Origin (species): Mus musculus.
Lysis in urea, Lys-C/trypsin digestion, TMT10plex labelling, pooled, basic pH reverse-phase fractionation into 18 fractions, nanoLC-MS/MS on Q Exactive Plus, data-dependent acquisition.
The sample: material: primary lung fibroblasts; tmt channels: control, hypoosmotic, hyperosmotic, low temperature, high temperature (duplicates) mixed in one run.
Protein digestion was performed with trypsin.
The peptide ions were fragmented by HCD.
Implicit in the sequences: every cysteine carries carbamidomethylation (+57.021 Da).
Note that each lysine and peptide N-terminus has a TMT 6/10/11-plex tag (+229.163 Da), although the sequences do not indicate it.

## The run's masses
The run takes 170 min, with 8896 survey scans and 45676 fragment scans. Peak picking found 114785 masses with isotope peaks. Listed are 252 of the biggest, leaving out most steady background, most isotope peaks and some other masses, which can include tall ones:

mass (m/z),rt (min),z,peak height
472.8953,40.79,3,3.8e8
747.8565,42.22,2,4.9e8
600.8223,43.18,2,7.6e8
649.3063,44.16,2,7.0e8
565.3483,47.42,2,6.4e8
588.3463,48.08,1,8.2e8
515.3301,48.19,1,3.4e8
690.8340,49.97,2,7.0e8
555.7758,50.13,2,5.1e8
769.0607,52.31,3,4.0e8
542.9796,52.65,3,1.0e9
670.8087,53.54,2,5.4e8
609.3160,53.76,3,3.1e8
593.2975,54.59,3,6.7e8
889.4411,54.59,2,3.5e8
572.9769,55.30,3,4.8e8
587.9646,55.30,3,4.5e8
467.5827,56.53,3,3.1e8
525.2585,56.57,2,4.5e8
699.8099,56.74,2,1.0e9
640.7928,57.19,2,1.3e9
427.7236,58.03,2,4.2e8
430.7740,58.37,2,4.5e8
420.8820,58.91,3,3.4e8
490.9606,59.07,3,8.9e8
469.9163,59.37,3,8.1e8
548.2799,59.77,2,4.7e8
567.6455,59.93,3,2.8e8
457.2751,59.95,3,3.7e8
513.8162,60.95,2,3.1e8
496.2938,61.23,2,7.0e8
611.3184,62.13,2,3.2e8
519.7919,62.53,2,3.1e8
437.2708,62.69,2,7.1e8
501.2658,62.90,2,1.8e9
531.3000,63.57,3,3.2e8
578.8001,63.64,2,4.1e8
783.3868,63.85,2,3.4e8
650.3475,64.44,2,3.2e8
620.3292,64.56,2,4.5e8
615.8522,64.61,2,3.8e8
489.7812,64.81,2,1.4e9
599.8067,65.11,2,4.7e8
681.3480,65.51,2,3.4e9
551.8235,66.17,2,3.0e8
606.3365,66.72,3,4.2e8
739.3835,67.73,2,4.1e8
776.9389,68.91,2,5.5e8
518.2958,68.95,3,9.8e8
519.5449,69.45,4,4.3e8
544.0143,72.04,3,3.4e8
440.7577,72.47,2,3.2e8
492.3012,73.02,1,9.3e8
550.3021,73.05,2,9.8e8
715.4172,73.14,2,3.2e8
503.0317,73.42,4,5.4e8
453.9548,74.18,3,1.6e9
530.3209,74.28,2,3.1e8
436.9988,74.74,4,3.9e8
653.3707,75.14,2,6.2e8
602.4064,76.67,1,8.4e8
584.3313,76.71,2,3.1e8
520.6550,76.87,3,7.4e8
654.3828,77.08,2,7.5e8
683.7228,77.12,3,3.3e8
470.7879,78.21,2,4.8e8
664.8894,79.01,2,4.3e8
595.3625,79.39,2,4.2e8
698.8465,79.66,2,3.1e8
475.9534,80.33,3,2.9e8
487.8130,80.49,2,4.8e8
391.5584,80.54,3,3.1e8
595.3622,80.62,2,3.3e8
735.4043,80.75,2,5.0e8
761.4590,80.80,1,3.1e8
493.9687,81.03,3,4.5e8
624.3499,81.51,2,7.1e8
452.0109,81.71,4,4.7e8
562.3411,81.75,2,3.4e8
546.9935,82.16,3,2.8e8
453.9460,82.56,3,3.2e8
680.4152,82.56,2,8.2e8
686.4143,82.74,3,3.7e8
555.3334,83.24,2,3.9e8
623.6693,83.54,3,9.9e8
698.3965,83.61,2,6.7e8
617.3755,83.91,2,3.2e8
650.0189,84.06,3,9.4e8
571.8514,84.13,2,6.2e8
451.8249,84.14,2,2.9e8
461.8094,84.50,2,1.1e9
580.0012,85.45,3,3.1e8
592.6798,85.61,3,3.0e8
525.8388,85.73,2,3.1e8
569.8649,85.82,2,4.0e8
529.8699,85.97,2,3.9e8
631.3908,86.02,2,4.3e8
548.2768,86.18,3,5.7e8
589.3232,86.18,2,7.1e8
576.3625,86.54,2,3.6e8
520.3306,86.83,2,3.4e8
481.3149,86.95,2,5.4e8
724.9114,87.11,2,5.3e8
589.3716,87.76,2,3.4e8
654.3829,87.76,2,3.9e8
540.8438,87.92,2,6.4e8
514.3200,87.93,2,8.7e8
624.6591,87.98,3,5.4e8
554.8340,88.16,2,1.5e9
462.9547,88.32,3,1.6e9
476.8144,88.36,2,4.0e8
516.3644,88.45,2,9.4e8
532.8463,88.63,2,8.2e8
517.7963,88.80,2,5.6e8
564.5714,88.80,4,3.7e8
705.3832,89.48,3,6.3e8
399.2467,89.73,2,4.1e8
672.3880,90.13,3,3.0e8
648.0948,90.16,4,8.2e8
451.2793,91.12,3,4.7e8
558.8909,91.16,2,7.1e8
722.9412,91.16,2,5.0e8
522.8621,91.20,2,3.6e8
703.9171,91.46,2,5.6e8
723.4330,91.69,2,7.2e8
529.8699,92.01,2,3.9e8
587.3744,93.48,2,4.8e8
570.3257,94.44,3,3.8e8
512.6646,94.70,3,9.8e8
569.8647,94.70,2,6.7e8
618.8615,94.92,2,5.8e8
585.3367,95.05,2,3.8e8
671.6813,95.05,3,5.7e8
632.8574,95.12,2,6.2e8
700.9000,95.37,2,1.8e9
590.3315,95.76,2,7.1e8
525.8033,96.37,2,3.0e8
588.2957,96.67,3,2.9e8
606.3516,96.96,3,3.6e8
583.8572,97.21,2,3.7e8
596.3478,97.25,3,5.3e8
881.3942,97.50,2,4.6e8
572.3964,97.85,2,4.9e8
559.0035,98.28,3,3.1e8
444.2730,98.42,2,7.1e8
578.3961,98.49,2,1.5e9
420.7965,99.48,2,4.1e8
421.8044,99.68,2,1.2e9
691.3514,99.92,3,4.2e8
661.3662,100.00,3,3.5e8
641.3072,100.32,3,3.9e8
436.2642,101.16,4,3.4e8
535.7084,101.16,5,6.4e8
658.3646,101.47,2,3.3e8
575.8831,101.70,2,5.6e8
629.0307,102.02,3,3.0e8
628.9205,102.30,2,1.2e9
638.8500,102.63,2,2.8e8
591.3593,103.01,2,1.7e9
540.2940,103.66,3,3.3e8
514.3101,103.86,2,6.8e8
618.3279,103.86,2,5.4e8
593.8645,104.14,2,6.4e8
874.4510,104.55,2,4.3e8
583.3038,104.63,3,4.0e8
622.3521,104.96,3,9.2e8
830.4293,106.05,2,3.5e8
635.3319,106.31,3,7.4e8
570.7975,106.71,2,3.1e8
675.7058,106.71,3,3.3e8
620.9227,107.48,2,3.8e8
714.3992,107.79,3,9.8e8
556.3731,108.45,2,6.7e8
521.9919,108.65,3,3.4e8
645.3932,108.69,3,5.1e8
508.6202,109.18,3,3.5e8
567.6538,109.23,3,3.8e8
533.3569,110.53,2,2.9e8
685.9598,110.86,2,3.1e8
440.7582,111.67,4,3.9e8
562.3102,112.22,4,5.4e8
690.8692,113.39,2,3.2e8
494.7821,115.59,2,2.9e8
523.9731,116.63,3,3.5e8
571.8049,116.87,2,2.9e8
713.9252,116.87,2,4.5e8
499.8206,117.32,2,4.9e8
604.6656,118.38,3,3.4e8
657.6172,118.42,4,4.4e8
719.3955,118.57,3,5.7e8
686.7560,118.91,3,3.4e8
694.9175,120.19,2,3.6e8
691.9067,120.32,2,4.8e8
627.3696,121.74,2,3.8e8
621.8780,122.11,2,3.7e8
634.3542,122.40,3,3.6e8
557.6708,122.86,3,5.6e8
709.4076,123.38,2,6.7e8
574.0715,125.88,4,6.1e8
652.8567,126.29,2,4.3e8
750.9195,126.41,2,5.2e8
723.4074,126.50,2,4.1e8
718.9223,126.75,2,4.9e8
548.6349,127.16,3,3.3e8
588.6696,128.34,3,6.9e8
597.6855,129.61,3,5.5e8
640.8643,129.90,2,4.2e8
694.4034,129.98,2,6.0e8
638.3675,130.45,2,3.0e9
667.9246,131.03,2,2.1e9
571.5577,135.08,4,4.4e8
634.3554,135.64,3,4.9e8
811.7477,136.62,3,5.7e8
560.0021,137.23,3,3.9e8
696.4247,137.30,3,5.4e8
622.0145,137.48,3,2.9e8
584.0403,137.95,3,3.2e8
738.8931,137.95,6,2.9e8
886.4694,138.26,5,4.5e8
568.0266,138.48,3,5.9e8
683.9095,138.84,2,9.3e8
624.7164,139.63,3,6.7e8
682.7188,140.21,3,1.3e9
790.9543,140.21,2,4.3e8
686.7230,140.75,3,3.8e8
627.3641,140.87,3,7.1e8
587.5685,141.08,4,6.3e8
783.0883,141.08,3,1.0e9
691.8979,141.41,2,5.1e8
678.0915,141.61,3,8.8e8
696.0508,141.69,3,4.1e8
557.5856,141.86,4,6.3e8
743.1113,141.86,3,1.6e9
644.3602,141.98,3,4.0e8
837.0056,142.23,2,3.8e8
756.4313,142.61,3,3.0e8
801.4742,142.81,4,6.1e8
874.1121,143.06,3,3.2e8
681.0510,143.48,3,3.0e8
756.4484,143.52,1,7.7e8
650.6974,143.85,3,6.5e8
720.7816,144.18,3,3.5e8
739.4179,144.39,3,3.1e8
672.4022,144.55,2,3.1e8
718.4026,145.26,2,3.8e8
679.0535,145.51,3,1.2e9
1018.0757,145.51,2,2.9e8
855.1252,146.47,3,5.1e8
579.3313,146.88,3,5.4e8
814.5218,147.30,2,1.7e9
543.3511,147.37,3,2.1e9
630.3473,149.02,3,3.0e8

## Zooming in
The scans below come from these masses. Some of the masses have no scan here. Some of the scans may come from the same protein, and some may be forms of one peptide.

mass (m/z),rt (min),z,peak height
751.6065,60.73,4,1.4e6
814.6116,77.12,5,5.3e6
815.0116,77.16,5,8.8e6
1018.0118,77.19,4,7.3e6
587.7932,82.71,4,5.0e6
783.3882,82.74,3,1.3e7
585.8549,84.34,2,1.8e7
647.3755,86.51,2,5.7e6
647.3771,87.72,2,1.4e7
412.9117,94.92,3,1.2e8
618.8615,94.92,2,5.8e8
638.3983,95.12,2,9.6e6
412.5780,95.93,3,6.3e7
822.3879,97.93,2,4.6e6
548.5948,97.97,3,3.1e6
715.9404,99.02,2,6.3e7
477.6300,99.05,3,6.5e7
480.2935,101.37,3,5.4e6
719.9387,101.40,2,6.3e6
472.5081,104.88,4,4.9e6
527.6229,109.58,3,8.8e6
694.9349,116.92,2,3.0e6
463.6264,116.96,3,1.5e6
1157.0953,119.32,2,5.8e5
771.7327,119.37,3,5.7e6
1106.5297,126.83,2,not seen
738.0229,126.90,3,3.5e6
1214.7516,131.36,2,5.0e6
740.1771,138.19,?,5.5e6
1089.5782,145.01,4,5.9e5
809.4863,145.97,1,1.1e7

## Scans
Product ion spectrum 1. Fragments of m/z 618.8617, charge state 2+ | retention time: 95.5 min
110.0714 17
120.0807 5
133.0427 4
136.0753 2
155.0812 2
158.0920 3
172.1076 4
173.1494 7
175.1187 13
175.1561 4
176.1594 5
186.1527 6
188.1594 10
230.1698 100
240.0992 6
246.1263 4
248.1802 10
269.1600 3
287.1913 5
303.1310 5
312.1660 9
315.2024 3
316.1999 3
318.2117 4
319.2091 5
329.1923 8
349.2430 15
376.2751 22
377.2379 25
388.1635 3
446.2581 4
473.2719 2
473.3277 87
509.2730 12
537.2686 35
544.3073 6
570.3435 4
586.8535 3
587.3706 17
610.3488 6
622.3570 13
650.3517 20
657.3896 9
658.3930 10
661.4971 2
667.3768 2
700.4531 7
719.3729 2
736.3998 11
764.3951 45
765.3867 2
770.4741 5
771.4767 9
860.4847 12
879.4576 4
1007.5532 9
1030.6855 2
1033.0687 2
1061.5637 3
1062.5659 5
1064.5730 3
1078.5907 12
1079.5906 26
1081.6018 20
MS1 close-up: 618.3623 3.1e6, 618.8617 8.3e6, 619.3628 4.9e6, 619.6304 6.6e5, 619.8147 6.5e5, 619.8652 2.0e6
Rank 1: GWALLHPGR via the M+1 peak 0.85; or something unlisted 0.15
Protein: Procollagen-lysine,2-oxoglutarate 5-dioxygenase 1 (Plod1, Q9R0E2) (or a close relative)
Fragment ions:
y(1) +R 175.1187
y(3) +PG 329.1923
b(1) +G 287.1913
b(2) +W 473.2719
b(3) +A 544.3073
b(4) +L 657.3896
b(5) +L 770.4741
y(1)-NH3 158.0920
y(3)-NH3 312.1660
imm(H) 110.0714
cleaved tag 230.1698
b(4) M+1 658.3930
b(5) M+1 771.4767

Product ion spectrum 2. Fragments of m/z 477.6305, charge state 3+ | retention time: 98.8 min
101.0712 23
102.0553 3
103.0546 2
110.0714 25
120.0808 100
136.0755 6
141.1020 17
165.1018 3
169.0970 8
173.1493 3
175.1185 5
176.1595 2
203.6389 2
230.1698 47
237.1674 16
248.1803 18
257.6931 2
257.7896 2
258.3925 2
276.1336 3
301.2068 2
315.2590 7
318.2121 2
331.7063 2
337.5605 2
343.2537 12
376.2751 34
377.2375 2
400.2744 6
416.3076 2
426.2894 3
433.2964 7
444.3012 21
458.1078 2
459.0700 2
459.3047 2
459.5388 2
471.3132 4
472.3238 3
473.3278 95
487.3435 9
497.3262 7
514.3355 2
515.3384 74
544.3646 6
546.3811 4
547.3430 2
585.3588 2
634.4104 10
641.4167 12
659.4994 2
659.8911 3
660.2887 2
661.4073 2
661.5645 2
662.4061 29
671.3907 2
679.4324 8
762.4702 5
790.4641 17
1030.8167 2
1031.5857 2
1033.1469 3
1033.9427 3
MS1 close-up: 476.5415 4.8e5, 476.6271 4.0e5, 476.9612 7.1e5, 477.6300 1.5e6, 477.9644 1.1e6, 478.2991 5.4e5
Rank 1: LTAFQPAPK 0.99
Protein: Pyrroline-5-carboxylate reductase 1, mitochondrial (Pycr1, Q922W5)
Fragment ions:
y(1) +K 376.2751
y(2) +P 473.3278
y(2) 2+ 237.1674
y(3) +A 544.3646
y(4) +P 641.4167
b(1) +L 343.2537
b(2) +T 444.3012
b(3) +A 515.3384
b(4) +F 662.4061
b(5) +Q 790.4641
b(2)-H2O 426.2894
b(3)-H2O 497.3262
a(1) 315.2590
a(2) 416.3076
a(3) 487.3435
a(4) 634.4104
a(5) 762.4702
PA-CO internal 141.1020
PA internal 169.0970
FQ internal 276.1336
imm(Q) 101.0712
imm(F) 120.0808
cleaved tag 230.1698

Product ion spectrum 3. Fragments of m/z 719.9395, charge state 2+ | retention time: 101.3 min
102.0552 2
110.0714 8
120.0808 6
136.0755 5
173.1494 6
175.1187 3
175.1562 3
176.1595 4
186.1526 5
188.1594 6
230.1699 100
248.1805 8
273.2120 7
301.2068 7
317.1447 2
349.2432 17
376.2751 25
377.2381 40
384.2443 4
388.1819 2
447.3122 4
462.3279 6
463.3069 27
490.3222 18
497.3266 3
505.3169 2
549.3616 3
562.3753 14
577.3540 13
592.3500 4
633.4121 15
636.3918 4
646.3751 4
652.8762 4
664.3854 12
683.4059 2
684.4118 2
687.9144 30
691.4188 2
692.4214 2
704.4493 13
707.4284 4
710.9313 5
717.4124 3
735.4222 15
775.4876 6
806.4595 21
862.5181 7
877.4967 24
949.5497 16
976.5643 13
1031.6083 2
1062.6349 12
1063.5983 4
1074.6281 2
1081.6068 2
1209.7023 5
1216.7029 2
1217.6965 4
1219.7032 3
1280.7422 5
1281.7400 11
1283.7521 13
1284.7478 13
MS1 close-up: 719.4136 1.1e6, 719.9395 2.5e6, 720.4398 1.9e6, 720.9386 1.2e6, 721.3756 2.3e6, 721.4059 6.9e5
Rank 1: FLSSAAAVSK 0.99
Protein: Multifunctional protein CAD (Cad, B2RQC6)
Fragment ions:
y(1) +K 376.2751
y(2) +S 463.3069
y(3) +V 562.3753
y(4) +A 633.4121
y(5) +A 704.4493
y(6) +A 775.4876
y(7) +S 862.5181
y(8) +S 949.5497
y(9) +L 1062.6349
b(1) +F 377.2381
b(2) +L 490.3222
b(3) +S 577.3540
b(4) +S 664.3854
b(5) +A 735.4222
b(6) +A 806.4595
b(7) +A 877.4967
b(8) +V 976.5643
b(9) +S 1063.5983
b(4)-H2O 646.3751
b(5)-H2O 717.4124
a(1) 349.2432
a(2) 462.3279
a(3) 549.3616
a(4) 636.3918
a(5) 707.4284
precursor-H2O 2+ 710.9313
SSAA internal 317.1447
imm(F) 120.0808
cleaved tag 230.1699

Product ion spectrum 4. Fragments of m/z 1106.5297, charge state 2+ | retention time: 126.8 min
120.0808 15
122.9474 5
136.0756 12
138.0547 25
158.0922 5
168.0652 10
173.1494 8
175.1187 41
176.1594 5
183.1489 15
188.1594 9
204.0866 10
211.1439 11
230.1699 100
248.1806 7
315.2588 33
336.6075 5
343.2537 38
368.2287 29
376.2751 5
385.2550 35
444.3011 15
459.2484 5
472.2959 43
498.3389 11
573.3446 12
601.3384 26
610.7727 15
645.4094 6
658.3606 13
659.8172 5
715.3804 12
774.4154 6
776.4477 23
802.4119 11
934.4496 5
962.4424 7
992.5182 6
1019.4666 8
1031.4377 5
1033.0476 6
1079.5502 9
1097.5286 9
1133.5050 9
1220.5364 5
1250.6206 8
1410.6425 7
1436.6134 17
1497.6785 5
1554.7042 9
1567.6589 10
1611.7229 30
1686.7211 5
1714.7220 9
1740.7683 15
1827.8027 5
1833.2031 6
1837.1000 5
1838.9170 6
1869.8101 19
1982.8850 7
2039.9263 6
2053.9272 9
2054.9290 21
Rank 1: LEEGGSCGNSSEMFLPLR 0.99
Protein: B-cell lymphoma/leukemia 10 (Bcl10, Q9Z0H7)
Fragment ions:
y(1) +R 175.1187
y(3) +PL 385.2550
y(4) +L 498.3389
y(5) +F 645.4094
y(6) +M 776.4477
y(8) +SE 992.5182
y(9) +S 1079.5502
y(11) +GN 1250.6206
y(12) +C 1410.6425
y(13) +S 1497.6785
y(14) +G 1554.7042
y(15) +G 1611.7229
y(16) +E 1740.7683
y(17) +E 1869.8101
b(1) +L 343.2537
b(2) +E 472.2959
b(3) +E 601.3384
b(4) +G 658.3606
b(5) +G 715.3804
b(6) +S 802.4119
b(7) +C 962.4424
b(8) +G 1019.4666
b(9) +N 1133.5050
b(10) +S 1220.5364
b(12) +SE 1436.6134
b(13) +M 1567.6589
b(14) +F 1714.7220
b(15) +L 1827.8027
y(1)-NH3 158.0922
y(3)-NH3 368.2287
a(1) 315.2588
a(2) 444.3011
a(3) 573.3446
a(6) 774.4154
a(7) 934.4496
a(14) 1686.7211
precursor-H2O 2+ 1097.5286
LP-CO internal 183.1489
LP internal 211.1439
imm(F) 120.0808
cleaved tag 230.1699

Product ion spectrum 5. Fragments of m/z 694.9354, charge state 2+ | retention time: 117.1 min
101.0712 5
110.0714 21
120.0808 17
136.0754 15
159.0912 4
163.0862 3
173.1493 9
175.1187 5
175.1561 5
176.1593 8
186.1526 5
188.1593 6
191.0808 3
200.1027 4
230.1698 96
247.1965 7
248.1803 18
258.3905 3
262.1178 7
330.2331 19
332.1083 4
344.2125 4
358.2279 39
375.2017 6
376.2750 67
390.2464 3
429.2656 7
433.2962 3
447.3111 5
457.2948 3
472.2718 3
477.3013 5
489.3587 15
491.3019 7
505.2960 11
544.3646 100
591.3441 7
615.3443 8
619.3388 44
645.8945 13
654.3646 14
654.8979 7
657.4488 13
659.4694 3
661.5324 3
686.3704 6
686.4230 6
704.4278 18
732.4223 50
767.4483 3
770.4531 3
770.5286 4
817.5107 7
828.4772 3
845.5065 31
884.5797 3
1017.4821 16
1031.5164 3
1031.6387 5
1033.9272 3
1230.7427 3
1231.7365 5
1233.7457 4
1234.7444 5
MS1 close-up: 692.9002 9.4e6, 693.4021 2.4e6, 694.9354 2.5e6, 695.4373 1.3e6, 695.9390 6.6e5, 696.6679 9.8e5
Rank 1: QFNLIPAK 0.99
Protein: Calmodulin-regulated spectrin-associated protein 1 (Camsap1, A2AHC3)
Fragment ions:
y(1) +K 376.2750
y(2) +A 447.3111
y(3) +P 544.3646
y(4) +I 657.4488
y(5) +L 770.5286
y(6) +N 884.5797
y(7) +F 1031.6387
b(1) +Q 358.2279
b(2) +F 505.2960
b(3) +N 619.3388
b(4) +L 732.4223
b(5) +I 845.5065
b(5)-NH3 828.4772
a(1) 330.2331
a(2) 477.3013
a(3) 591.3441
a(4) 704.4278
a(5) 817.5107
precursor-NH3 2+ 686.4230
FN internal 262.1178
FNL internal 375.2017
imm(Q) 101.0712
imm(F) 120.0808
cleaved tag 230.1698

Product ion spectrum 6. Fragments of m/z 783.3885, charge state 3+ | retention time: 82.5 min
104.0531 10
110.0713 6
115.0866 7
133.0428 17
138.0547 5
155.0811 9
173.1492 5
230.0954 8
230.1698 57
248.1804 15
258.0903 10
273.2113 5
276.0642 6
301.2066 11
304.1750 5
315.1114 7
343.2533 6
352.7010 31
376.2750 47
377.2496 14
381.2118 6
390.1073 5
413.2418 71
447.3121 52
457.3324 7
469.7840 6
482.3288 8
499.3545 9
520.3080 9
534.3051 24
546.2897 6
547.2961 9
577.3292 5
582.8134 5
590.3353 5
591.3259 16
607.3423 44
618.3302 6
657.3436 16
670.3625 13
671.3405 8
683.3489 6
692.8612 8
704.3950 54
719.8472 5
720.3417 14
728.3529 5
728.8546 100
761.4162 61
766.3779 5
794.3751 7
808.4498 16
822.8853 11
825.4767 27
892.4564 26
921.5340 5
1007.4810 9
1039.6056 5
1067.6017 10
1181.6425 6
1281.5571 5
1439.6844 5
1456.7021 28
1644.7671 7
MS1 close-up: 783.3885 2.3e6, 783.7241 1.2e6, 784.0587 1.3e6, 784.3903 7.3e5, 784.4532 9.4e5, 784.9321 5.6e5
Rank 1: LRPNDIENCDMGPCAK 0.99
Protein: Thrombospondin type-1 domain-containing protein 4 (Thsd4, Q3UTY6)
Fragment ions:
y(1) +K 376.2750
y(2) +A 447.3121
y(3) +C 607.3423
y(3) 2+ 304.1750
y(4) +P 704.3950
y(4) 2+ 352.7010
y(5) +G 761.4162
y(5) 2+ 381.2118
y(6) +M 892.4564
y(7) +D 1007.4810
y(9) +NC 1281.5571
b(1) +L 343.2533
b(2) +R 499.3545
b(5) +PND 825.4767
b(5) 2+ 413.2418
b(6) 2+ +I 469.7840
b(7) +E 1067.6017
b(7) 2+ 534.3051
b(8) +N 1181.6425
b(8) 2+ 591.3259
b(9) 2+ +C 671.3405
b(10) +D 1456.7021
b(10) 2+ 728.8546
b(11) 2+ +M 794.3751
b(12) +G 1644.7671
b(12) 2+ 822.8853
b(2)-NH3 482.3288
b(5)-NH3 808.4498
b(6)-NH3 921.5340
b(8)-NH3 2+ 582.8134
b(10)-NH3 1439.6844
b(10)-H2O 2+ 719.8472
b(10)-NH3 2+ 720.3417
a(7) 1039.6056
GP internal 155.0811
PC-CO internal 230.0954
PC internal 258.0903
CD internal 276.0642
GPC internal 315.1114
NCD internal 390.1073
imm(M) 104.0531
imm(C(cam)) 133.0428
cleaved tag 230.1698

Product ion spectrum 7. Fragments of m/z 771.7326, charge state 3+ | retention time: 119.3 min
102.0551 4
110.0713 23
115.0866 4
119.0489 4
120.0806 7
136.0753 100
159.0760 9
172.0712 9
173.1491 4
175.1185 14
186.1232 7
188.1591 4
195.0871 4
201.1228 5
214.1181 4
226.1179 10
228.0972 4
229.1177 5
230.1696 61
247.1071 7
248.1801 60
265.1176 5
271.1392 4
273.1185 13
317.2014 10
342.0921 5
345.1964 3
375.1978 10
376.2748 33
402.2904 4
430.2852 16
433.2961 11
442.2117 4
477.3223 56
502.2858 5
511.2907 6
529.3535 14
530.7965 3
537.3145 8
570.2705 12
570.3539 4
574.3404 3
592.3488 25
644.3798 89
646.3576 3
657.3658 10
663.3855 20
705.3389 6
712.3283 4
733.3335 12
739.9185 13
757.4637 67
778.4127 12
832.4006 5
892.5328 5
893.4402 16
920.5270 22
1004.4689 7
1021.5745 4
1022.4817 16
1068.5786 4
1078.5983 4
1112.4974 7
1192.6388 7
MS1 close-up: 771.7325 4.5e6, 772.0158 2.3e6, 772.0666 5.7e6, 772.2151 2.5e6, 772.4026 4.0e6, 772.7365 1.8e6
Rank 1: SIVDLYTGNVEDDADTK 0.99
Protein: ERO1-like protein beta (Ero1b, Q8R2E9)
Fragment ions:
y(1) +K 376.2748
y(2) +T 477.3223
y(3) +D 592.3488
y(4) +A 663.3855
y(5) +D 778.4127
y(6) +D 893.4402
y(7) +E 1022.4817
b(1) +S 317.2014
b(2) +I 430.2852
b(3) +V 529.3535
b(4) +D 644.3798
b(5) +L 757.4637
b(6) +Y 920.5270
b(7) +T 1021.5745
b(8) +G 1078.5983
b(9) +N 1192.6388
y(3)-H2O 574.3404
y(4)-NH3 646.3576
y(7)-H2O 1004.4689
a(2) 402.2904
a(6) 892.5328
TG internal 159.0760
GN internal 172.0712
NV-CO internal 186.1232
DL-CO internal 201.1228
NV internal 214.1181
DL internal 229.1177
YT-H2O internal 247.1071
YT internal 265.1176
GNV internal 271.1392
TGN internal 273.1185
imm(E) 102.0551
imm(Y) 136.0753
cleaved tag 230.1696

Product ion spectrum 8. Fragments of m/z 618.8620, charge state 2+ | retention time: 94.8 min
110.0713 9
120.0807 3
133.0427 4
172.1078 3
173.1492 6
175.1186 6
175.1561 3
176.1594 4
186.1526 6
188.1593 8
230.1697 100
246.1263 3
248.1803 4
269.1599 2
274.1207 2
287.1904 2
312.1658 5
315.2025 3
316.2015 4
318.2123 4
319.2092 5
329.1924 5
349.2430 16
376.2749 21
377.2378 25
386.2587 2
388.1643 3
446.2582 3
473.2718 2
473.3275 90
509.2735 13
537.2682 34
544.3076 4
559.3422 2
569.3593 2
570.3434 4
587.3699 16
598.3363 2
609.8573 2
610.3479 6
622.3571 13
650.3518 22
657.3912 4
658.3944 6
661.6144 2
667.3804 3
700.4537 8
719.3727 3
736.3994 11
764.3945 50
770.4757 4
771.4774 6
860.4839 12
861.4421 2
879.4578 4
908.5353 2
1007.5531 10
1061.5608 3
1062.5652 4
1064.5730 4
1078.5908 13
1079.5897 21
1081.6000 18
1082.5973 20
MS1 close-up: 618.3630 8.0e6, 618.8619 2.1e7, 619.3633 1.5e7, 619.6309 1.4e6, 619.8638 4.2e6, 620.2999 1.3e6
Rank 1: GWALLHPGR via the M+1 peak 0.80; or something unlisted 0.20
Protein: Procollagen-lysine,2-oxoglutarate 5-dioxygenase 1 (Plod1, Q9R0E2) (or a close relative), if the peptide is right
Fragment ions:
y(1) +R 175.1186
y(3) +PG 329.1924
b(1) +G 287.1904
b(2) +W 473.2718
b(3) +A 544.3076
b(4) +L 657.3912
b(5) +L 770.4757
y(3)-NH3 312.1658
imm(H) 110.0713
cleaved tag 230.1697
b(4) M+1 658.3944
b(5) M+1 771.4774

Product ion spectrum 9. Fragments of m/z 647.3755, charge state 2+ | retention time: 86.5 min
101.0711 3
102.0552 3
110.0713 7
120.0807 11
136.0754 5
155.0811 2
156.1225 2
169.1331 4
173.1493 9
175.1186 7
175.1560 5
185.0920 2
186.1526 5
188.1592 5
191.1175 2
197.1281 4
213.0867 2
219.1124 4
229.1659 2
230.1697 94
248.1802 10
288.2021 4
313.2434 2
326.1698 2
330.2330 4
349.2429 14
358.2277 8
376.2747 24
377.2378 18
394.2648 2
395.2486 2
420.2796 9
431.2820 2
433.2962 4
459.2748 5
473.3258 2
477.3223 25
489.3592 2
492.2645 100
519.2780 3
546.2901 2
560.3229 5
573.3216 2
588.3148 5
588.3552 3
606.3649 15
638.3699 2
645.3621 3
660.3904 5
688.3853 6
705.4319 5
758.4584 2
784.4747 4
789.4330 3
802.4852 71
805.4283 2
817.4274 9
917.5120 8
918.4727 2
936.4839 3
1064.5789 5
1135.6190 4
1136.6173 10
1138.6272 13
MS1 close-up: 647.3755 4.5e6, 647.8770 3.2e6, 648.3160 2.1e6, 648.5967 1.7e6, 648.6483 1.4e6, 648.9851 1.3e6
Rank 1: FDPVETK 0.99
Protein: ERO1-like protein beta (Ero1b, Q8R2E9)
Fragment ions:
y(1) +K 376.2747
y(2) +T 477.3223
y(3) +E 606.3649
y(4) +V 705.4319
y(5) +P 802.4852
y(6) +D 917.5120
b(1) +F 377.2378
b(2) +D 492.2645
b(4) +PV 688.3853
b(5) +E 817.4274
b(6) +T 918.4727
y(3)-H2O 588.3552
y(5)-H2O 784.4747
a(1) 349.2429
a(4) 660.3904
a(5) 789.4330
precursor-H2O 2+ 638.3699
PV-CO internal 169.1331
DP-CO internal 185.0920
PV internal 197.1281
DP internal 213.0867
PVE internal 326.1698
imm(E) 102.0552
imm(F) 120.0807
cleaved tag 230.1697

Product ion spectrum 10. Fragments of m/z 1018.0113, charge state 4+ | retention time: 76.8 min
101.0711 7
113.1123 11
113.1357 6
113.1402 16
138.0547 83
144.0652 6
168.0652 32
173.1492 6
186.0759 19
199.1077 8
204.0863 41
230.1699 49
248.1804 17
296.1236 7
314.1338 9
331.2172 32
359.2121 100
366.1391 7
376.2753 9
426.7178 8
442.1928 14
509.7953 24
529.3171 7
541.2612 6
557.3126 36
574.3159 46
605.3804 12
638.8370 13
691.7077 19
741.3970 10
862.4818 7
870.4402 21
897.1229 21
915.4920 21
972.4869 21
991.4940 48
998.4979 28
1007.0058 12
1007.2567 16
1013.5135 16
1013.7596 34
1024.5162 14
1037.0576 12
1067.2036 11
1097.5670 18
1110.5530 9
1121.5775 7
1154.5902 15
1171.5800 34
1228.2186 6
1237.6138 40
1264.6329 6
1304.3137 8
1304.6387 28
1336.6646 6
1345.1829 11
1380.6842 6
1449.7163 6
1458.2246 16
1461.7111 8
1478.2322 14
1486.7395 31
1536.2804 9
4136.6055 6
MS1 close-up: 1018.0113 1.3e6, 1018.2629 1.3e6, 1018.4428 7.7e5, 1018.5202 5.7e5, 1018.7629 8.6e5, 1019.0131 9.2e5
Rank 1: EPTPSEQVGPEGSGSAAGESRPILTEEERQEQTK 0.90
Protein: UBX domain-containing protein 1 (Ubxn1, Q922Y1)
Fragment ions:
y(1) +K 376.2753
y(3) +QT 605.3804
y(5) +QE 862.4818
y(6) 2+ +R 509.7953
y(7) 2+ +E 574.3159
y(8) 2+ +E 638.8370
y(13) 2+ 915.4920
y(15) 2+ +SR 1037.0576
y(15) 3+ 691.7077
y(23) 2+ 1345.1829
y(23) 3+ 897.1229
y(25) 2+ +PE 1458.2246
y(25) 3+ 972.4869
y(26) 2+ +G 1486.7395
y(26) 3+ 991.4940
y(27) 2+ +V 1536.2804
y(27) 3+ 1024.5162
y(28) 3+ +Q 1067.2036
y(31) 3+ +PSE 1171.5800
y(33) 3+ +PT 1237.6138
b(1) +E 359.2121
b(3) +PT 557.3126
b(5) +PS 741.3970
b(6) +E 870.4402
b(7) +Q 998.4979
b(8) +V 1097.5670
b(9) +G 1154.5902
b(11) +PE 1380.6842
b(27) 2+ 1461.7111
y(17)-NH3 2+ 1121.5775
y(21)-NH3 2+ 1264.6329
y(23)-NH3 2+ 1336.6646
y(25)-NH3 2+ 1449.7163
y(26)-NH3 2+ 1478.2322
a(1) 331.2172
a(3) 529.3171
precursor-H2O 4+ 1013.5135
precursor-NH3 4+ 1013.7596
PT internal 199.1077
PSE-H2O internal 296.1236
PSE internal 314.1338
PSEQ internal 442.1928
PSEQV internal 541.2612
imm(Q) 101.0711
cleaved tag 230.1699

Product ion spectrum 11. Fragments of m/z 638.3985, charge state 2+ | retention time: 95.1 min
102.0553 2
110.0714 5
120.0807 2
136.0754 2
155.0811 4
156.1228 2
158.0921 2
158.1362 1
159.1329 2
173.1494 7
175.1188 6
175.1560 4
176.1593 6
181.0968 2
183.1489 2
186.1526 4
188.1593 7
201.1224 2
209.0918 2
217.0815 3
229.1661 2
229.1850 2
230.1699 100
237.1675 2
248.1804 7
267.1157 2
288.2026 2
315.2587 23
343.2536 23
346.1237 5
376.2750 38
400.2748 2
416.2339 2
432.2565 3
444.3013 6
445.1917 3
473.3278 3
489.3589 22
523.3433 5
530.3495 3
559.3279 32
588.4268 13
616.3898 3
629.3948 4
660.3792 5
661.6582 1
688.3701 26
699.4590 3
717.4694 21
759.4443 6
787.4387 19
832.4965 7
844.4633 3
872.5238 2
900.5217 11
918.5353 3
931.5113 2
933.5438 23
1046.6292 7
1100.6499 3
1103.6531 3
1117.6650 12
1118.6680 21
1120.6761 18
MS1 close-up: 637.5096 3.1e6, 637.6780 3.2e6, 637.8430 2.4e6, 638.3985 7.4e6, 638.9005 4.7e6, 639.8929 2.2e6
Rank 1: ITDEVLK 0.99
Protein: B-cell lymphoma/leukemia 10 (Bcl10, Q9Z0H7)
Fragment ions:
y(1) +K 376.2750
y(2) +L 489.3589
y(3) +V 588.4268
y(4) +E 717.4694
y(5) +D 832.4965
y(6) +T 933.5438
b(1) +I 343.2536
b(2) +T 444.3013
b(3) +D 559.3279
b(4) +E 688.3701
b(5) +V 787.4387
b(6) +L 900.5217
y(4)-H2O 699.4590
a(1) 315.2587
a(4) 660.3792
a(5) 759.4443
a(6) 872.5238
precursor-H2O 2+ 629.3948
TD internal 217.0815
TDE internal 346.1237
TDEV internal 445.1917
imm(E) 102.0553
cleaved tag 230.1699

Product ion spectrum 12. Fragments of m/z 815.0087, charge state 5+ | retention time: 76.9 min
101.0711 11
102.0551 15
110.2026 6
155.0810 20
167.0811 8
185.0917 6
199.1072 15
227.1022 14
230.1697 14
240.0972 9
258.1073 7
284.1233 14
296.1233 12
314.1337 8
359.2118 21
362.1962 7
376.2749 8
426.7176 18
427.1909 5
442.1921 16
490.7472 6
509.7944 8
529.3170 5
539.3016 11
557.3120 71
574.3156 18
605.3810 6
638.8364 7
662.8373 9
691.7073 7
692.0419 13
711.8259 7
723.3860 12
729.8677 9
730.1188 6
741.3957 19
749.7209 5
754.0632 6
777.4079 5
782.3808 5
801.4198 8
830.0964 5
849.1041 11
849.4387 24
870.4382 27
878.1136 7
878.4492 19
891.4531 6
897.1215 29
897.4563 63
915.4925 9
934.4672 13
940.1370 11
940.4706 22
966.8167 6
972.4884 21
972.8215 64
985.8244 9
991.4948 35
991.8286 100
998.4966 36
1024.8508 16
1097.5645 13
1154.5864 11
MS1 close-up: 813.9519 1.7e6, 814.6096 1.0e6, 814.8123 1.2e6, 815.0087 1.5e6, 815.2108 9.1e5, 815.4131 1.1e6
Rank 1: EPTPSEQVGPEGSGSAAGESRPILTEEERQEQTK via the M+2 peak 0.90
Protein: UBX domain-containing protein 1 (Ubxn1, Q922Y1)
Fragment ions:
y(1) +K 376.2749
y(3) +QT 605.3810
y(6) 2+ +RQE 509.7944
y(7) 2+ +E 574.3156
y(8) 2+ +E 638.8364
y(13) 2+ 915.4925
y(15) 3+ +SR 691.7073
y(18) 3+ +AGE 777.4079
y(20) 3+ +SA 830.0964
y(21) 3+ +G 849.1041
y(22) 3+ +S 878.1136
y(23) 3+ +G 897.1215
y(24) 3+ +E 940.1370
y(25) 3+ +P 972.4884
y(26) 3+ +G 991.4948
b(1) +E 359.2118
b(3) +PT 557.3120
b(5) +PS 741.3957
b(6) +E 870.4382
b(7) +Q 998.4966
b(8) +V 1097.5645
b(9) +G 1154.5864
y(11)-H2O 2+ 801.4198
b(3)-H2O 539.3016
b(5)-H2O 723.3860
a(3) 529.3170
GP internal 155.0810
PS-H2O internal 167.0811
PS internal 185.0917
PT internal 199.1072
PE internal 227.1022
EQ-H2O internal 240.0972
EQ internal 258.1073
GPE internal 284.1233
PSE-H2O internal 296.1233
PSE internal 314.1337
PSEQ internal 442.1921
imm(Q) 101.0711
imm(E) 102.0551
cleaved tag 230.1697
y(15) 3+ M+1 692.0419
y(21) 3+ M+1 849.4387
y(22) 3+ M+1 878.4492
y(23) 3+ M+1 897.4563
y(24) 3+ M+1 940.4706
y(25) 3+ M+1 972.8215
y(26) 3+ M+1 991.8286

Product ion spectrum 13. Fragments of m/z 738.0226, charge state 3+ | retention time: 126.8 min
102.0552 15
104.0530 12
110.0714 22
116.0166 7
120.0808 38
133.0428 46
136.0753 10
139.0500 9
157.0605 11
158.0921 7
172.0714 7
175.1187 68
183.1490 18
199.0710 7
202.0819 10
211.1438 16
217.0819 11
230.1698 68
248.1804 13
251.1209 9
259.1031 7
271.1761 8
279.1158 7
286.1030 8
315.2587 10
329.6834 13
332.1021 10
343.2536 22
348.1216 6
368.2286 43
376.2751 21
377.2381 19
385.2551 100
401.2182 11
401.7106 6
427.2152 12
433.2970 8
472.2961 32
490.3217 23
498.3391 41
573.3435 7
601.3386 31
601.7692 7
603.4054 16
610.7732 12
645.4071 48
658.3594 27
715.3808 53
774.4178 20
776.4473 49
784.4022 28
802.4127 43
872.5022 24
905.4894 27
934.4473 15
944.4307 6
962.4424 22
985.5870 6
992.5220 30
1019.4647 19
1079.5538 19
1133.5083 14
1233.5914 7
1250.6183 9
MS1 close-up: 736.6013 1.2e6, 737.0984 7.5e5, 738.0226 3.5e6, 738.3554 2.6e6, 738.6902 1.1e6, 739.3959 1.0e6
The same neutral mass as scan 4, in a different charge state and at about the same time. The peaks in common include scan 4's y(1), y(3), y(4), y(5), y(6), y(8), y(9) and y(11).
Rank 1: LEEGGSCGNSSEMFLPLR 0.99
Protein: B-cell lymphoma/leukemia 10 (Bcl10, Q9Z0H7)
Fragment ions:
y(1) +R 175.1187
y(3) +PL 385.2551
y(4) +L 498.3391
y(5) +F 645.4071
y(6) +M 776.4473
y(7) +E 905.4894
y(8) +S 992.5220
y(9) +S 1079.5538
y(11) +GN 1250.6183
b(1) +L 343.2536
b(2) +E 472.2961
b(3) +E 601.3386
b(4) +G 658.3594
b(5) +G 715.3808
b(6) +S 802.4127
b(7) +C 962.4424
b(8) +G 1019.4647
b(9) +N 1133.5083
y(1)-NH3 158.0921
y(2)-NH3 271.1761
y(3)-NH3 368.2286
y(11)-NH3 1233.5914
b(6)-H2O 784.4022
b(7)-H2O 944.4307
a(1) 315.2587
a(3) 573.3435
a(6) 774.4178
a(7) 934.4473
GN internal 172.0714
LP-CO internal 183.1490
SE-H2O internal 199.0710
NS internal 202.0819
LP internal 211.1438
SE internal 217.0819
MF-CO internal 251.1209
GNS internal 259.1031
MF internal 279.1158
CGN internal 332.1021
SEM internal 348.1216
imm(E) 102.0552
imm(M) 104.0530
imm(F) 120.0808
imm(C(cam)) 133.0428
cleaved tag 230.1698

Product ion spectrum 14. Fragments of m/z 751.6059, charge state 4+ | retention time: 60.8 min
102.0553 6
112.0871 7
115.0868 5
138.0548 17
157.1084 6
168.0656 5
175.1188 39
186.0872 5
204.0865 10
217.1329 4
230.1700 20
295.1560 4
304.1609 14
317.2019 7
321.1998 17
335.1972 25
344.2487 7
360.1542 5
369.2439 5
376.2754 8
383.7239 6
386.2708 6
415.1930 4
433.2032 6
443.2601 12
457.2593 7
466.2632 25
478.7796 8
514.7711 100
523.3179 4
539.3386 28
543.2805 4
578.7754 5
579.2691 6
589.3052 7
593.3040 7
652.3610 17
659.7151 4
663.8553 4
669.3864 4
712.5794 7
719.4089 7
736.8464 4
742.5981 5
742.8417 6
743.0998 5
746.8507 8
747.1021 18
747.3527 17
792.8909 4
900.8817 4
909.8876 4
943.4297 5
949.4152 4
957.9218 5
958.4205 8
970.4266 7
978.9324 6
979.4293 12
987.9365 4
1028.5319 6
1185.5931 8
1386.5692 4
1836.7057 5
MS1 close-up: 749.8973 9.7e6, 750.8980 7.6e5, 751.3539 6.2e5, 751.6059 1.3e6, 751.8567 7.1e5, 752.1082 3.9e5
Rank 1: RPGEPFN[Deamidated]GQLEEEDRGQEDREER via the M+1 peak 0.90
Protein: Thrombospondin type-1 domain-containing protein 4 (Thsd4, Q3UTY6)
Fragment ions:
y(1) +R 175.1188
y(2) +E 304.1609
y(3) +E 433.2032
y(4) +R 589.3052
y(4) 2+ 295.1560
y(16) 2+ 987.9365
b(1) +R 386.2708
b(4) +PGE 669.3864
b(4) 2+ 335.1972
b(5) 2+ +P 383.7239
b(6) 2+ +F 457.2593
b(7) +N[Deamidated] 1028.5319
b(7) 2+ 514.7711
b(8) 2+ +G 543.2805
b(10) 2+ +QL 663.8553
b(12) 2+ +EE 792.8909
b(22) 3+ 943.4297
y(1)-H2O 157.1084
y(3)-H2O 415.1930
y(9)-H2O 2+ 578.7754
y(9)-NH3 2+ 579.2691
y(16)-H2O 2+ 978.9324
y(16)-NH3 2+ 979.4293
b(3)-NH3 523.3179
b(4)-NH3 652.3610
precursor-H2O 4+ 746.8507
precursor-NH3 4+ 747.1021
GQ internal 186.0872
PFN[Deamidated] internal 360.1542
imm(E) 102.0553
imm(R-NH3) 112.0871
cleaved tag 230.1700
precursor-NH3 4+ M+1 747.3527

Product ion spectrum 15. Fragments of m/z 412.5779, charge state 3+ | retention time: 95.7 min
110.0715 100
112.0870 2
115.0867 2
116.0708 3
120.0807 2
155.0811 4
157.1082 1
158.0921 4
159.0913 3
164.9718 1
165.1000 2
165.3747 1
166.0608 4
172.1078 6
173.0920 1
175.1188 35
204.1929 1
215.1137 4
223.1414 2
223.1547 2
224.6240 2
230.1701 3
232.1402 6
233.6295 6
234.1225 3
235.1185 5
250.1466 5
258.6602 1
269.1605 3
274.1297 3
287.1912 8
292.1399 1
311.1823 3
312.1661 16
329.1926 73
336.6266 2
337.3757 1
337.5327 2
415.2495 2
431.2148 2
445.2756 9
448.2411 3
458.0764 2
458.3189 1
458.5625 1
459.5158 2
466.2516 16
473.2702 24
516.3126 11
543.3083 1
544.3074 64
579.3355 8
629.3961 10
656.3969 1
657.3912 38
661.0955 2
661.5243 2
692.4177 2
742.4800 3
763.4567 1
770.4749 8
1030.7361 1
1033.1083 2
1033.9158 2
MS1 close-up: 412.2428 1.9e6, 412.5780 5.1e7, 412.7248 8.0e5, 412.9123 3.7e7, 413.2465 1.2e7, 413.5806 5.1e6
Rank 1: GWALLHPGR 0.99
Protein: Procollagen-lysine,2-oxoglutarate 5-dioxygenase 1 (Plod1, Q9R0E2) (or a close relative)
Fragment ions:
y(1) +R 175.1188
y(2) +G 232.1402
y(3) +P 329.1926
y(3) 2+ 165.1000
y(4) +H 466.2516
y(4) 2+ 233.6295
y(5) +L 579.3355
y(6) +L 692.4177
y(7) +A 763.4567
b(1) +G 287.1912
b(2) +W 473.2702
b(3) +A 544.3074
b(4) +L 657.3912
b(5) +L 770.4749
y(1)-H2O 157.1082
y(1)-NH3 158.0921
y(2)-NH3 215.1137
y(3)-H2O 311.1823
y(3)-NH3 312.1661
y(4)-H2O 448.2411
a(2) 445.2756
a(3) 516.3126
a(4) 629.3961
a(5) 742.4800
PG internal 155.0811
HP internal 235.1185
HPG internal 292.1399
imm(H) 110.0715
imm(R-NH3) 112.0870
imm(W) 159.0913
cleaved tag 230.1701

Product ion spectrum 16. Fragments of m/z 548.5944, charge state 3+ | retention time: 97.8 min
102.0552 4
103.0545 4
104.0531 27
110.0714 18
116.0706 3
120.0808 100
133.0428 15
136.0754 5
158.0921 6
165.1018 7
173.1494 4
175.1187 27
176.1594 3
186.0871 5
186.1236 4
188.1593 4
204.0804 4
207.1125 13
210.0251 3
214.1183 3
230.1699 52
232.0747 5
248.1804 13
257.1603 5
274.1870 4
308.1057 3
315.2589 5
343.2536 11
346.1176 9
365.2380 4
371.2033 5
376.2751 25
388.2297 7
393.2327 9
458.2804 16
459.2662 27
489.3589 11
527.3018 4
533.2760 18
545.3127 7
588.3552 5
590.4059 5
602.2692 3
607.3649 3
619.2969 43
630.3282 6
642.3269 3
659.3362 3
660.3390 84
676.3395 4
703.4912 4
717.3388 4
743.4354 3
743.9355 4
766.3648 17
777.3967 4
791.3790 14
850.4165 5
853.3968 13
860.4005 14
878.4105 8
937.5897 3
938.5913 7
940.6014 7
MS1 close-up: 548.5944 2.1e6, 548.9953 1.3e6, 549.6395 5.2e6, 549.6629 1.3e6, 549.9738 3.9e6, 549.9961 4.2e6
Rank 1: LDSDMSFCANVR 0.99
Protein: Procollagen-lysine,2-oxoglutarate 5-dioxygenase 1 (Plod1, Q9R0E2)
Fragment ions:
y(1) +R 175.1187
y(2) +V 274.1870
y(3) +N 388.2297
y(4) +A 459.2662
y(5) +C 619.2969
y(6) +F 766.3648
y(7) +S 853.3968
b(1) +L 343.2536
b(2) +D 458.2804
b(3) +S 545.3127
b(4) +D 660.3390
b(5) +M 791.3790
b(6) +S 878.4105
y(1)-NH3 158.0921
y(2)-NH3 257.1603
y(3)-NH3 371.2033
y(5)-NH3 602.2692
b(3)-H2O 527.3018
b(4)-H2O 642.3269
b(6)-H2O 860.4005
a(1) 315.2589
a(6) 850.4165
AN internal 186.0871
NV-CO internal 186.1236
CA-CO internal 204.0804
NV internal 214.1183
CA internal 232.0747
FC internal 308.1057
CAN internal 346.1176
imm(M) 104.0531
imm(F) 120.0808
imm(C(cam)) 133.0428
cleaved tag 230.1699

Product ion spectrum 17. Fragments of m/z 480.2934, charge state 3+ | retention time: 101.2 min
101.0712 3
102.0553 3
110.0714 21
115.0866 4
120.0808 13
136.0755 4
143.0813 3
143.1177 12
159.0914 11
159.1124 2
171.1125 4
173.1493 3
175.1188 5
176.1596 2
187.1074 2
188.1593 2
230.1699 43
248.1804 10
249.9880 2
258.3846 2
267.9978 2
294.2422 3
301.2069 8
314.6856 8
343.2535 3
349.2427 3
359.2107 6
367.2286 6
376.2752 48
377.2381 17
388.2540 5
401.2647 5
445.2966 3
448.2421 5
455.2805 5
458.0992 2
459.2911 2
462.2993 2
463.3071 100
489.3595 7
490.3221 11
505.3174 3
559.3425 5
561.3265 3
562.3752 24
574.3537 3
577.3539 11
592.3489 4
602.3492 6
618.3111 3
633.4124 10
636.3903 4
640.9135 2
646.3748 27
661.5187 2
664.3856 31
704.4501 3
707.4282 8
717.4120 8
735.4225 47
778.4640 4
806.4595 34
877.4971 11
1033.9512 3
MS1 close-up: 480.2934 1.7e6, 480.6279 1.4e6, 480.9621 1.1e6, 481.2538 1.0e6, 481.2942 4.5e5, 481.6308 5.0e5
Same neutral mass as scan 3, at another charge and at about the same time. Recurring here: that scan's b(5), b(6), b(7), y(1), y(2), y(3), y(4) and y(5).
Rank 1: FLSSAAAVSK 0.99
Protein: Multifunctional protein CAD (Cad, B2RQC6)
Fragment ions:
y(1) +K 376.2752
y(2) +S 463.3071
y(3) +V 562.3752
y(4) +A 633.4124
y(5) +A 704.4501
b(1) +F 377.2381
b(2) +L 490.3221
b(3) +S 577.3539
b(4) +S 664.3856
b(5) +A 735.4225
b(6) +A 806.4595
b(7) +A 877.4971
y(2)-H2O 445.2966
b(3)-H2O 559.3425
b(4)-H2O 646.3748
b(5)-H2O 717.4120
a(1) 349.2427
a(4) 636.3903
a(5) 707.4282
a(6) 778.4640
AA-CO internal 115.0866
AA internal 143.0813
AV-CO internal 143.1177
VS-CO internal 159.1124
AV internal 171.1125
VS internal 187.1074
imm(F) 120.0808
cleaved tag 230.1699

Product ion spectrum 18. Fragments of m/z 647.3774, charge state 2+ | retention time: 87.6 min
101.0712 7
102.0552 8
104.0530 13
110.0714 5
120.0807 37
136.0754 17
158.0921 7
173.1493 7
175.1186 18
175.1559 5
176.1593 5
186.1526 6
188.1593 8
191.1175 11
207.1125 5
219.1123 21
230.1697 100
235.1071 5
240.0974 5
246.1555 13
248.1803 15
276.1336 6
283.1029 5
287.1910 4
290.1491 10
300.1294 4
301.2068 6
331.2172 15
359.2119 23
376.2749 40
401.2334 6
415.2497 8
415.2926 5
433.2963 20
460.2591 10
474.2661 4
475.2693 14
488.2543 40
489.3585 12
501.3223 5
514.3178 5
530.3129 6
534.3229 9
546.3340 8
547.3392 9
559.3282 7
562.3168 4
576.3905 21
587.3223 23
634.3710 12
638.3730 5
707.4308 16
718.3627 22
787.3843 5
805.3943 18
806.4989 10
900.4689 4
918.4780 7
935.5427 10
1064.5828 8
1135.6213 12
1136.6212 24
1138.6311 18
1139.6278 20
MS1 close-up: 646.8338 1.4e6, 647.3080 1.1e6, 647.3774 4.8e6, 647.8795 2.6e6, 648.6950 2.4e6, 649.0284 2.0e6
Rank 1: EEVMSLK 0.99
Protein: Protein FAM76B (Fam76b, Q80XP8)
Fragment ions:
y(1) +K 376.2749
y(2) +L 489.3585
y(3) +S 576.3905
y(4) +M 707.4308
y(5) +V 806.4989
y(6) +E 935.5427
b(1) +E 359.2119
b(2) +E 488.2543
b(3) +V 587.3223
b(4) +M 718.3627
b(5) +S 805.3943
b(6) +L 918.4780
b(5)-H2O 787.3843
b(6)-H2O 900.4689
a(1) 331.2172
a(2) 460.2591
a(3) 559.3282
precursor-H2O 2+ 638.3730
imm(E) 102.0552
imm(M) 104.0530
cleaved tag 230.1697

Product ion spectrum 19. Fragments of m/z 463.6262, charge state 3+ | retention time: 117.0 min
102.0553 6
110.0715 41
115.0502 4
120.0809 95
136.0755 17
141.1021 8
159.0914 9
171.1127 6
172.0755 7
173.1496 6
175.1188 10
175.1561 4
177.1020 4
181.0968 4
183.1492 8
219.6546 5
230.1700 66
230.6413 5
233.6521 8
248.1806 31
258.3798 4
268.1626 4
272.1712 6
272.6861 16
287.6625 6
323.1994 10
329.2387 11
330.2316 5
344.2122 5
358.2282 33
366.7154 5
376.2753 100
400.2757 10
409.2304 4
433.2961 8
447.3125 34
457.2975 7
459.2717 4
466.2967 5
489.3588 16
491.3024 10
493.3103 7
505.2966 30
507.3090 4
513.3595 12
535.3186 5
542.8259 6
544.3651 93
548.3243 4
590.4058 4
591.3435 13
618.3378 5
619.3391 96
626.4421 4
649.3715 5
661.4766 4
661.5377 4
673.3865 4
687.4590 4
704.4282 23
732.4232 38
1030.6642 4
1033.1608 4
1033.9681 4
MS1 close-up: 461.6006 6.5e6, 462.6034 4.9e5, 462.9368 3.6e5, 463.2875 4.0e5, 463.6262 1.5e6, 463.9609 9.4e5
The same neutral mass as scan 5, in a different charge state and at about the same time. The peaks in common include scan 5's b(1), b(2), b(3), b(4), y(1), y(2) and y(3).
Rank 1: QFNLIPAK 0.99
Protein: Calmodulin-regulated spectrin-associated protein 1 (Camsap1, A2AHC3)
Fragment ions:
y(1) +K 376.2753
y(2) +A 447.3125
y(3) +P 544.3651
y(3) 2+ 272.6861
b(1) +Q 358.2282
b(2) +F 505.2966
b(3) +N 619.3391
b(4) +L 732.4232
a(1) 330.2316
a(3) 591.3435
a(4) 704.4282
imm(F) 120.0809
cleaved tag 230.1700

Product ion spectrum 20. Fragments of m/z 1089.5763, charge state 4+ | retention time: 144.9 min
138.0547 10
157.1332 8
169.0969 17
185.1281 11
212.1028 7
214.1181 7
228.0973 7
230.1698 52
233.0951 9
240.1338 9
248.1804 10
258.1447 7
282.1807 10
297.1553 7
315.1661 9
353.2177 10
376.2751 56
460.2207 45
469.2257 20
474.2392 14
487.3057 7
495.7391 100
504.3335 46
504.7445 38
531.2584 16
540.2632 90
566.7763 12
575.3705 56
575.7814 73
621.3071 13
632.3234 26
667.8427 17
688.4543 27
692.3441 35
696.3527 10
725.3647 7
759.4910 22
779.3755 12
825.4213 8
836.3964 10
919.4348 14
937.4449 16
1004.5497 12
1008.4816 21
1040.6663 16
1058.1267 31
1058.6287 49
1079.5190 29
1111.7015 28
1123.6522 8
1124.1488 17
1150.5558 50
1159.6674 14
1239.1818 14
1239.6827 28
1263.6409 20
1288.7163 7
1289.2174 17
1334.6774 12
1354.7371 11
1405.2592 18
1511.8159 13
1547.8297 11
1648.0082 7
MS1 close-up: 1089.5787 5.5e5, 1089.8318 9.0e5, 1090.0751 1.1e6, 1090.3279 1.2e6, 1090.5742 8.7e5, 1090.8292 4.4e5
Rank 1: EDFASGTAAALAGGVTMVCAMPNTRPPIIDAPALALAQK 0.99
Protein: Multifunctional protein CAD (Cad, B2RQC6)
Fragment ions:
y(1) +K 376.2751
y(2) +Q 504.3335
y(3) +A 575.3705
y(4) +L 688.4543
y(5) +A 759.4910
y(8) +PAL 1040.6663
y(9) +A 1111.7015
y(18) 2+ 1058.1267
y(19) 2+ +M 1123.6522
y(21) 2+ +CA 1239.1818
y(22) 2+ +V 1288.7163
b(2) +ED 474.2392
b(3) +F 621.3071
b(4) +A 692.3441
b(5) +S 779.3755
b(6) +G 836.3964
b(7) +T 937.4449
b(8) +A 1008.4816
b(9) +A 1079.5190
b(10) +A 1150.5558
b(11) +L 1263.6409
b(12) +A 1334.6774
y(2)-NH3 487.3057
b(7)-H2O 919.4348
AAA internal 214.1181
APA internal 240.1338
GVT internal 258.1447
PAL internal 282.1807
TAAA internal 315.1661
APAL internal 353.2177
cleaved tag 230.1698
y(18) 2+ M+1 1058.6287
y(19) 2+ M+1 1124.1488
y(21) 2+ M+1 1239.6827
y(22) 2+ M+1 1289.2174

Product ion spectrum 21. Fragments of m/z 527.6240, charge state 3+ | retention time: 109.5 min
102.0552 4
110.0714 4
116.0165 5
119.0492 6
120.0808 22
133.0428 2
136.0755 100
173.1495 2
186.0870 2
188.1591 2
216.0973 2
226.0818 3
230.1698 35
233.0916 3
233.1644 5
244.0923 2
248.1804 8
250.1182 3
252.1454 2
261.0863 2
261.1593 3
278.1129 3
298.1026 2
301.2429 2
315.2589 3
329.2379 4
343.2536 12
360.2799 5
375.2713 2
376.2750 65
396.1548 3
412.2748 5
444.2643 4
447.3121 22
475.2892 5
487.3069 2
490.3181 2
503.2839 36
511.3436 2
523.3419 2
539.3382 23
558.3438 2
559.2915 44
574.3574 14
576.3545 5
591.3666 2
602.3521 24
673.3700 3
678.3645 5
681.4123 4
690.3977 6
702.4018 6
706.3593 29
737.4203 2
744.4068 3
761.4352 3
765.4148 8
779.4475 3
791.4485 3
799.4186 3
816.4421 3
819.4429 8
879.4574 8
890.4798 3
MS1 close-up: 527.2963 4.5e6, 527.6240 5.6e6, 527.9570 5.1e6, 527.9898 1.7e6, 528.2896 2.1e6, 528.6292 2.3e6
Rank 1: LCVYNYYK 0.99
Protein: Thrombospondin type-1 domain-containing protein 4 (Thsd4, Q3UTY6)
Fragment ions:
y(1) +K 376.2750
y(2) +Y 539.3382
y(3) +Y 702.4018
y(4) +N 816.4421
b(1) +L 343.2536
b(2) +C 503.2839
b(3) +V 602.3521
b(4) +Y 765.4148
b(5) +N 879.4574
y(4)-NH3 799.4186
a(1) 315.2589
a(2) 475.2892
a(3) 574.3574
a(4) 737.4203
YN-CO internal 250.1182
YN internal 278.1129
imm(C(cam)) 133.0428
imm(Y) 136.0755
cleaved tag 230.1698

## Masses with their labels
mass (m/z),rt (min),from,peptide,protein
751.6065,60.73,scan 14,RPGEPFN[Deamidated]GQLEEEDRGQEDREER via the M+1 peak,Thsd4
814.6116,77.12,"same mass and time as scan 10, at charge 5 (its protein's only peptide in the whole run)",EPTPSEQVGPEGSGSAAGESRPILTEEERQEQTK,Ubxn1 (rests on one peptide)
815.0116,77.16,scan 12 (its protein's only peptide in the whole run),EPTPSEQVGPEGSGSAAGESRPILTEEERQEQTK via the M+2 peak,Ubxn1 (rests on one peptide)
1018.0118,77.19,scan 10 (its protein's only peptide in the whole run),EPTPSEQVGPEGSGSAAGESRPILTEEERQEQTK,Ubxn1 (rests on one peptide)
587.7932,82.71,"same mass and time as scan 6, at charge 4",LRPNDIENCDMGPCAK,Thsd4
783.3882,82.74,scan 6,LRPNDIENCDMGPCAK,Thsd4
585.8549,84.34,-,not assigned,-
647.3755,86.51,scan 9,FDPVETK,Ero1b
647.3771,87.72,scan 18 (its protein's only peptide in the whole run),EEVMSLK,Fam76b (rests on one peptide)
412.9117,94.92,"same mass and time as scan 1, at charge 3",GWALLHPGR via the M+1 peak,Plod1 (or a close relative)
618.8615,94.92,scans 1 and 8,GWALLHPGR via the M+1 peak,Plod1 (or a close relative)
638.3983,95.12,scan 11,ITDEVLK,Bcl10
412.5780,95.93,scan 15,GWALLHPGR,Plod1 (or a close relative)
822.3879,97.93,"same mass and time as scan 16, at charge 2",LDSDMSFCANVR,Plod1
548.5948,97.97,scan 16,LDSDMSFCANVR,Plod1
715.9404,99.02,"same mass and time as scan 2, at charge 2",LTAFQPAPK,Pycr1
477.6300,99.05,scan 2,LTAFQPAPK,Pycr1
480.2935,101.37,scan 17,FLSSAAAVSK,Cad
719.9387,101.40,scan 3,FLSSAAAVSK,Cad
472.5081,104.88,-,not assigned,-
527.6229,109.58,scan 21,LCVYNYYK,Thsd4
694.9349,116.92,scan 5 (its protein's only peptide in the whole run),QFNLIPAK,Camsap1 (rests on one peptide)
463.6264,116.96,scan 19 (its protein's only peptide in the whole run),QFNLIPAK,Camsap1 (rests on one peptide)
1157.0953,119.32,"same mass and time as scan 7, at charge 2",SIVDLYTGNVEDDADTK,Ero1b
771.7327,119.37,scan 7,SIVDLYTGNVEDDADTK,Ero1b
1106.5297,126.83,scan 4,LEEGGSCGNSSEMFLPLR,Bcl10
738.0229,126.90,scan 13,LEEGGSCGNSSEMFLPLR,Bcl10
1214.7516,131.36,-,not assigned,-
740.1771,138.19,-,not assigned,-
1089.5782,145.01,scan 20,EDFASGTAAALAGGVTMVCAMPNTRPPIIDAPALALAQK,Cad
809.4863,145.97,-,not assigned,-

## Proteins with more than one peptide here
- Scans 1, 15 and 16: 2 peptides of Procollagen-lysine,2-oxoglutarate 5-dioxygenase 1 (Plod1, Q9R0E2). These scans cover residues 478-489 and 696-704 of its 728 residues. 1 of the peptides could also come from a close relative. Scan 8 may belong here too.
- Scans 3, 17 and 20: 2 peptides of Multifunctional protein CAD (Cad, B2RQC6). These scans cover residues 1110-1119 and 1483-1521 of its 2225 residues.
- Scans 4, 11 and 13: 2 peptides of B-cell lymphoma/leukemia 10 (Bcl10, Q9Z0H7). These scans cover residues 99-105 and 209-226 of its 233 residues.
- Scans 6, 14 and 21: 3 peptides of Thrombospondin type-1 domain-containing protein 4 (Thsd4, Q3UTY6). These scans cover residues 542-564, 780-795 and 990-997 of its 1018 residues.
- Scans 7 and 9: 2 peptides of ERO1-like protein beta (Ero1b, Q8R2E9). These scans cover residues 287-293 and 324-340 of its 467 residues.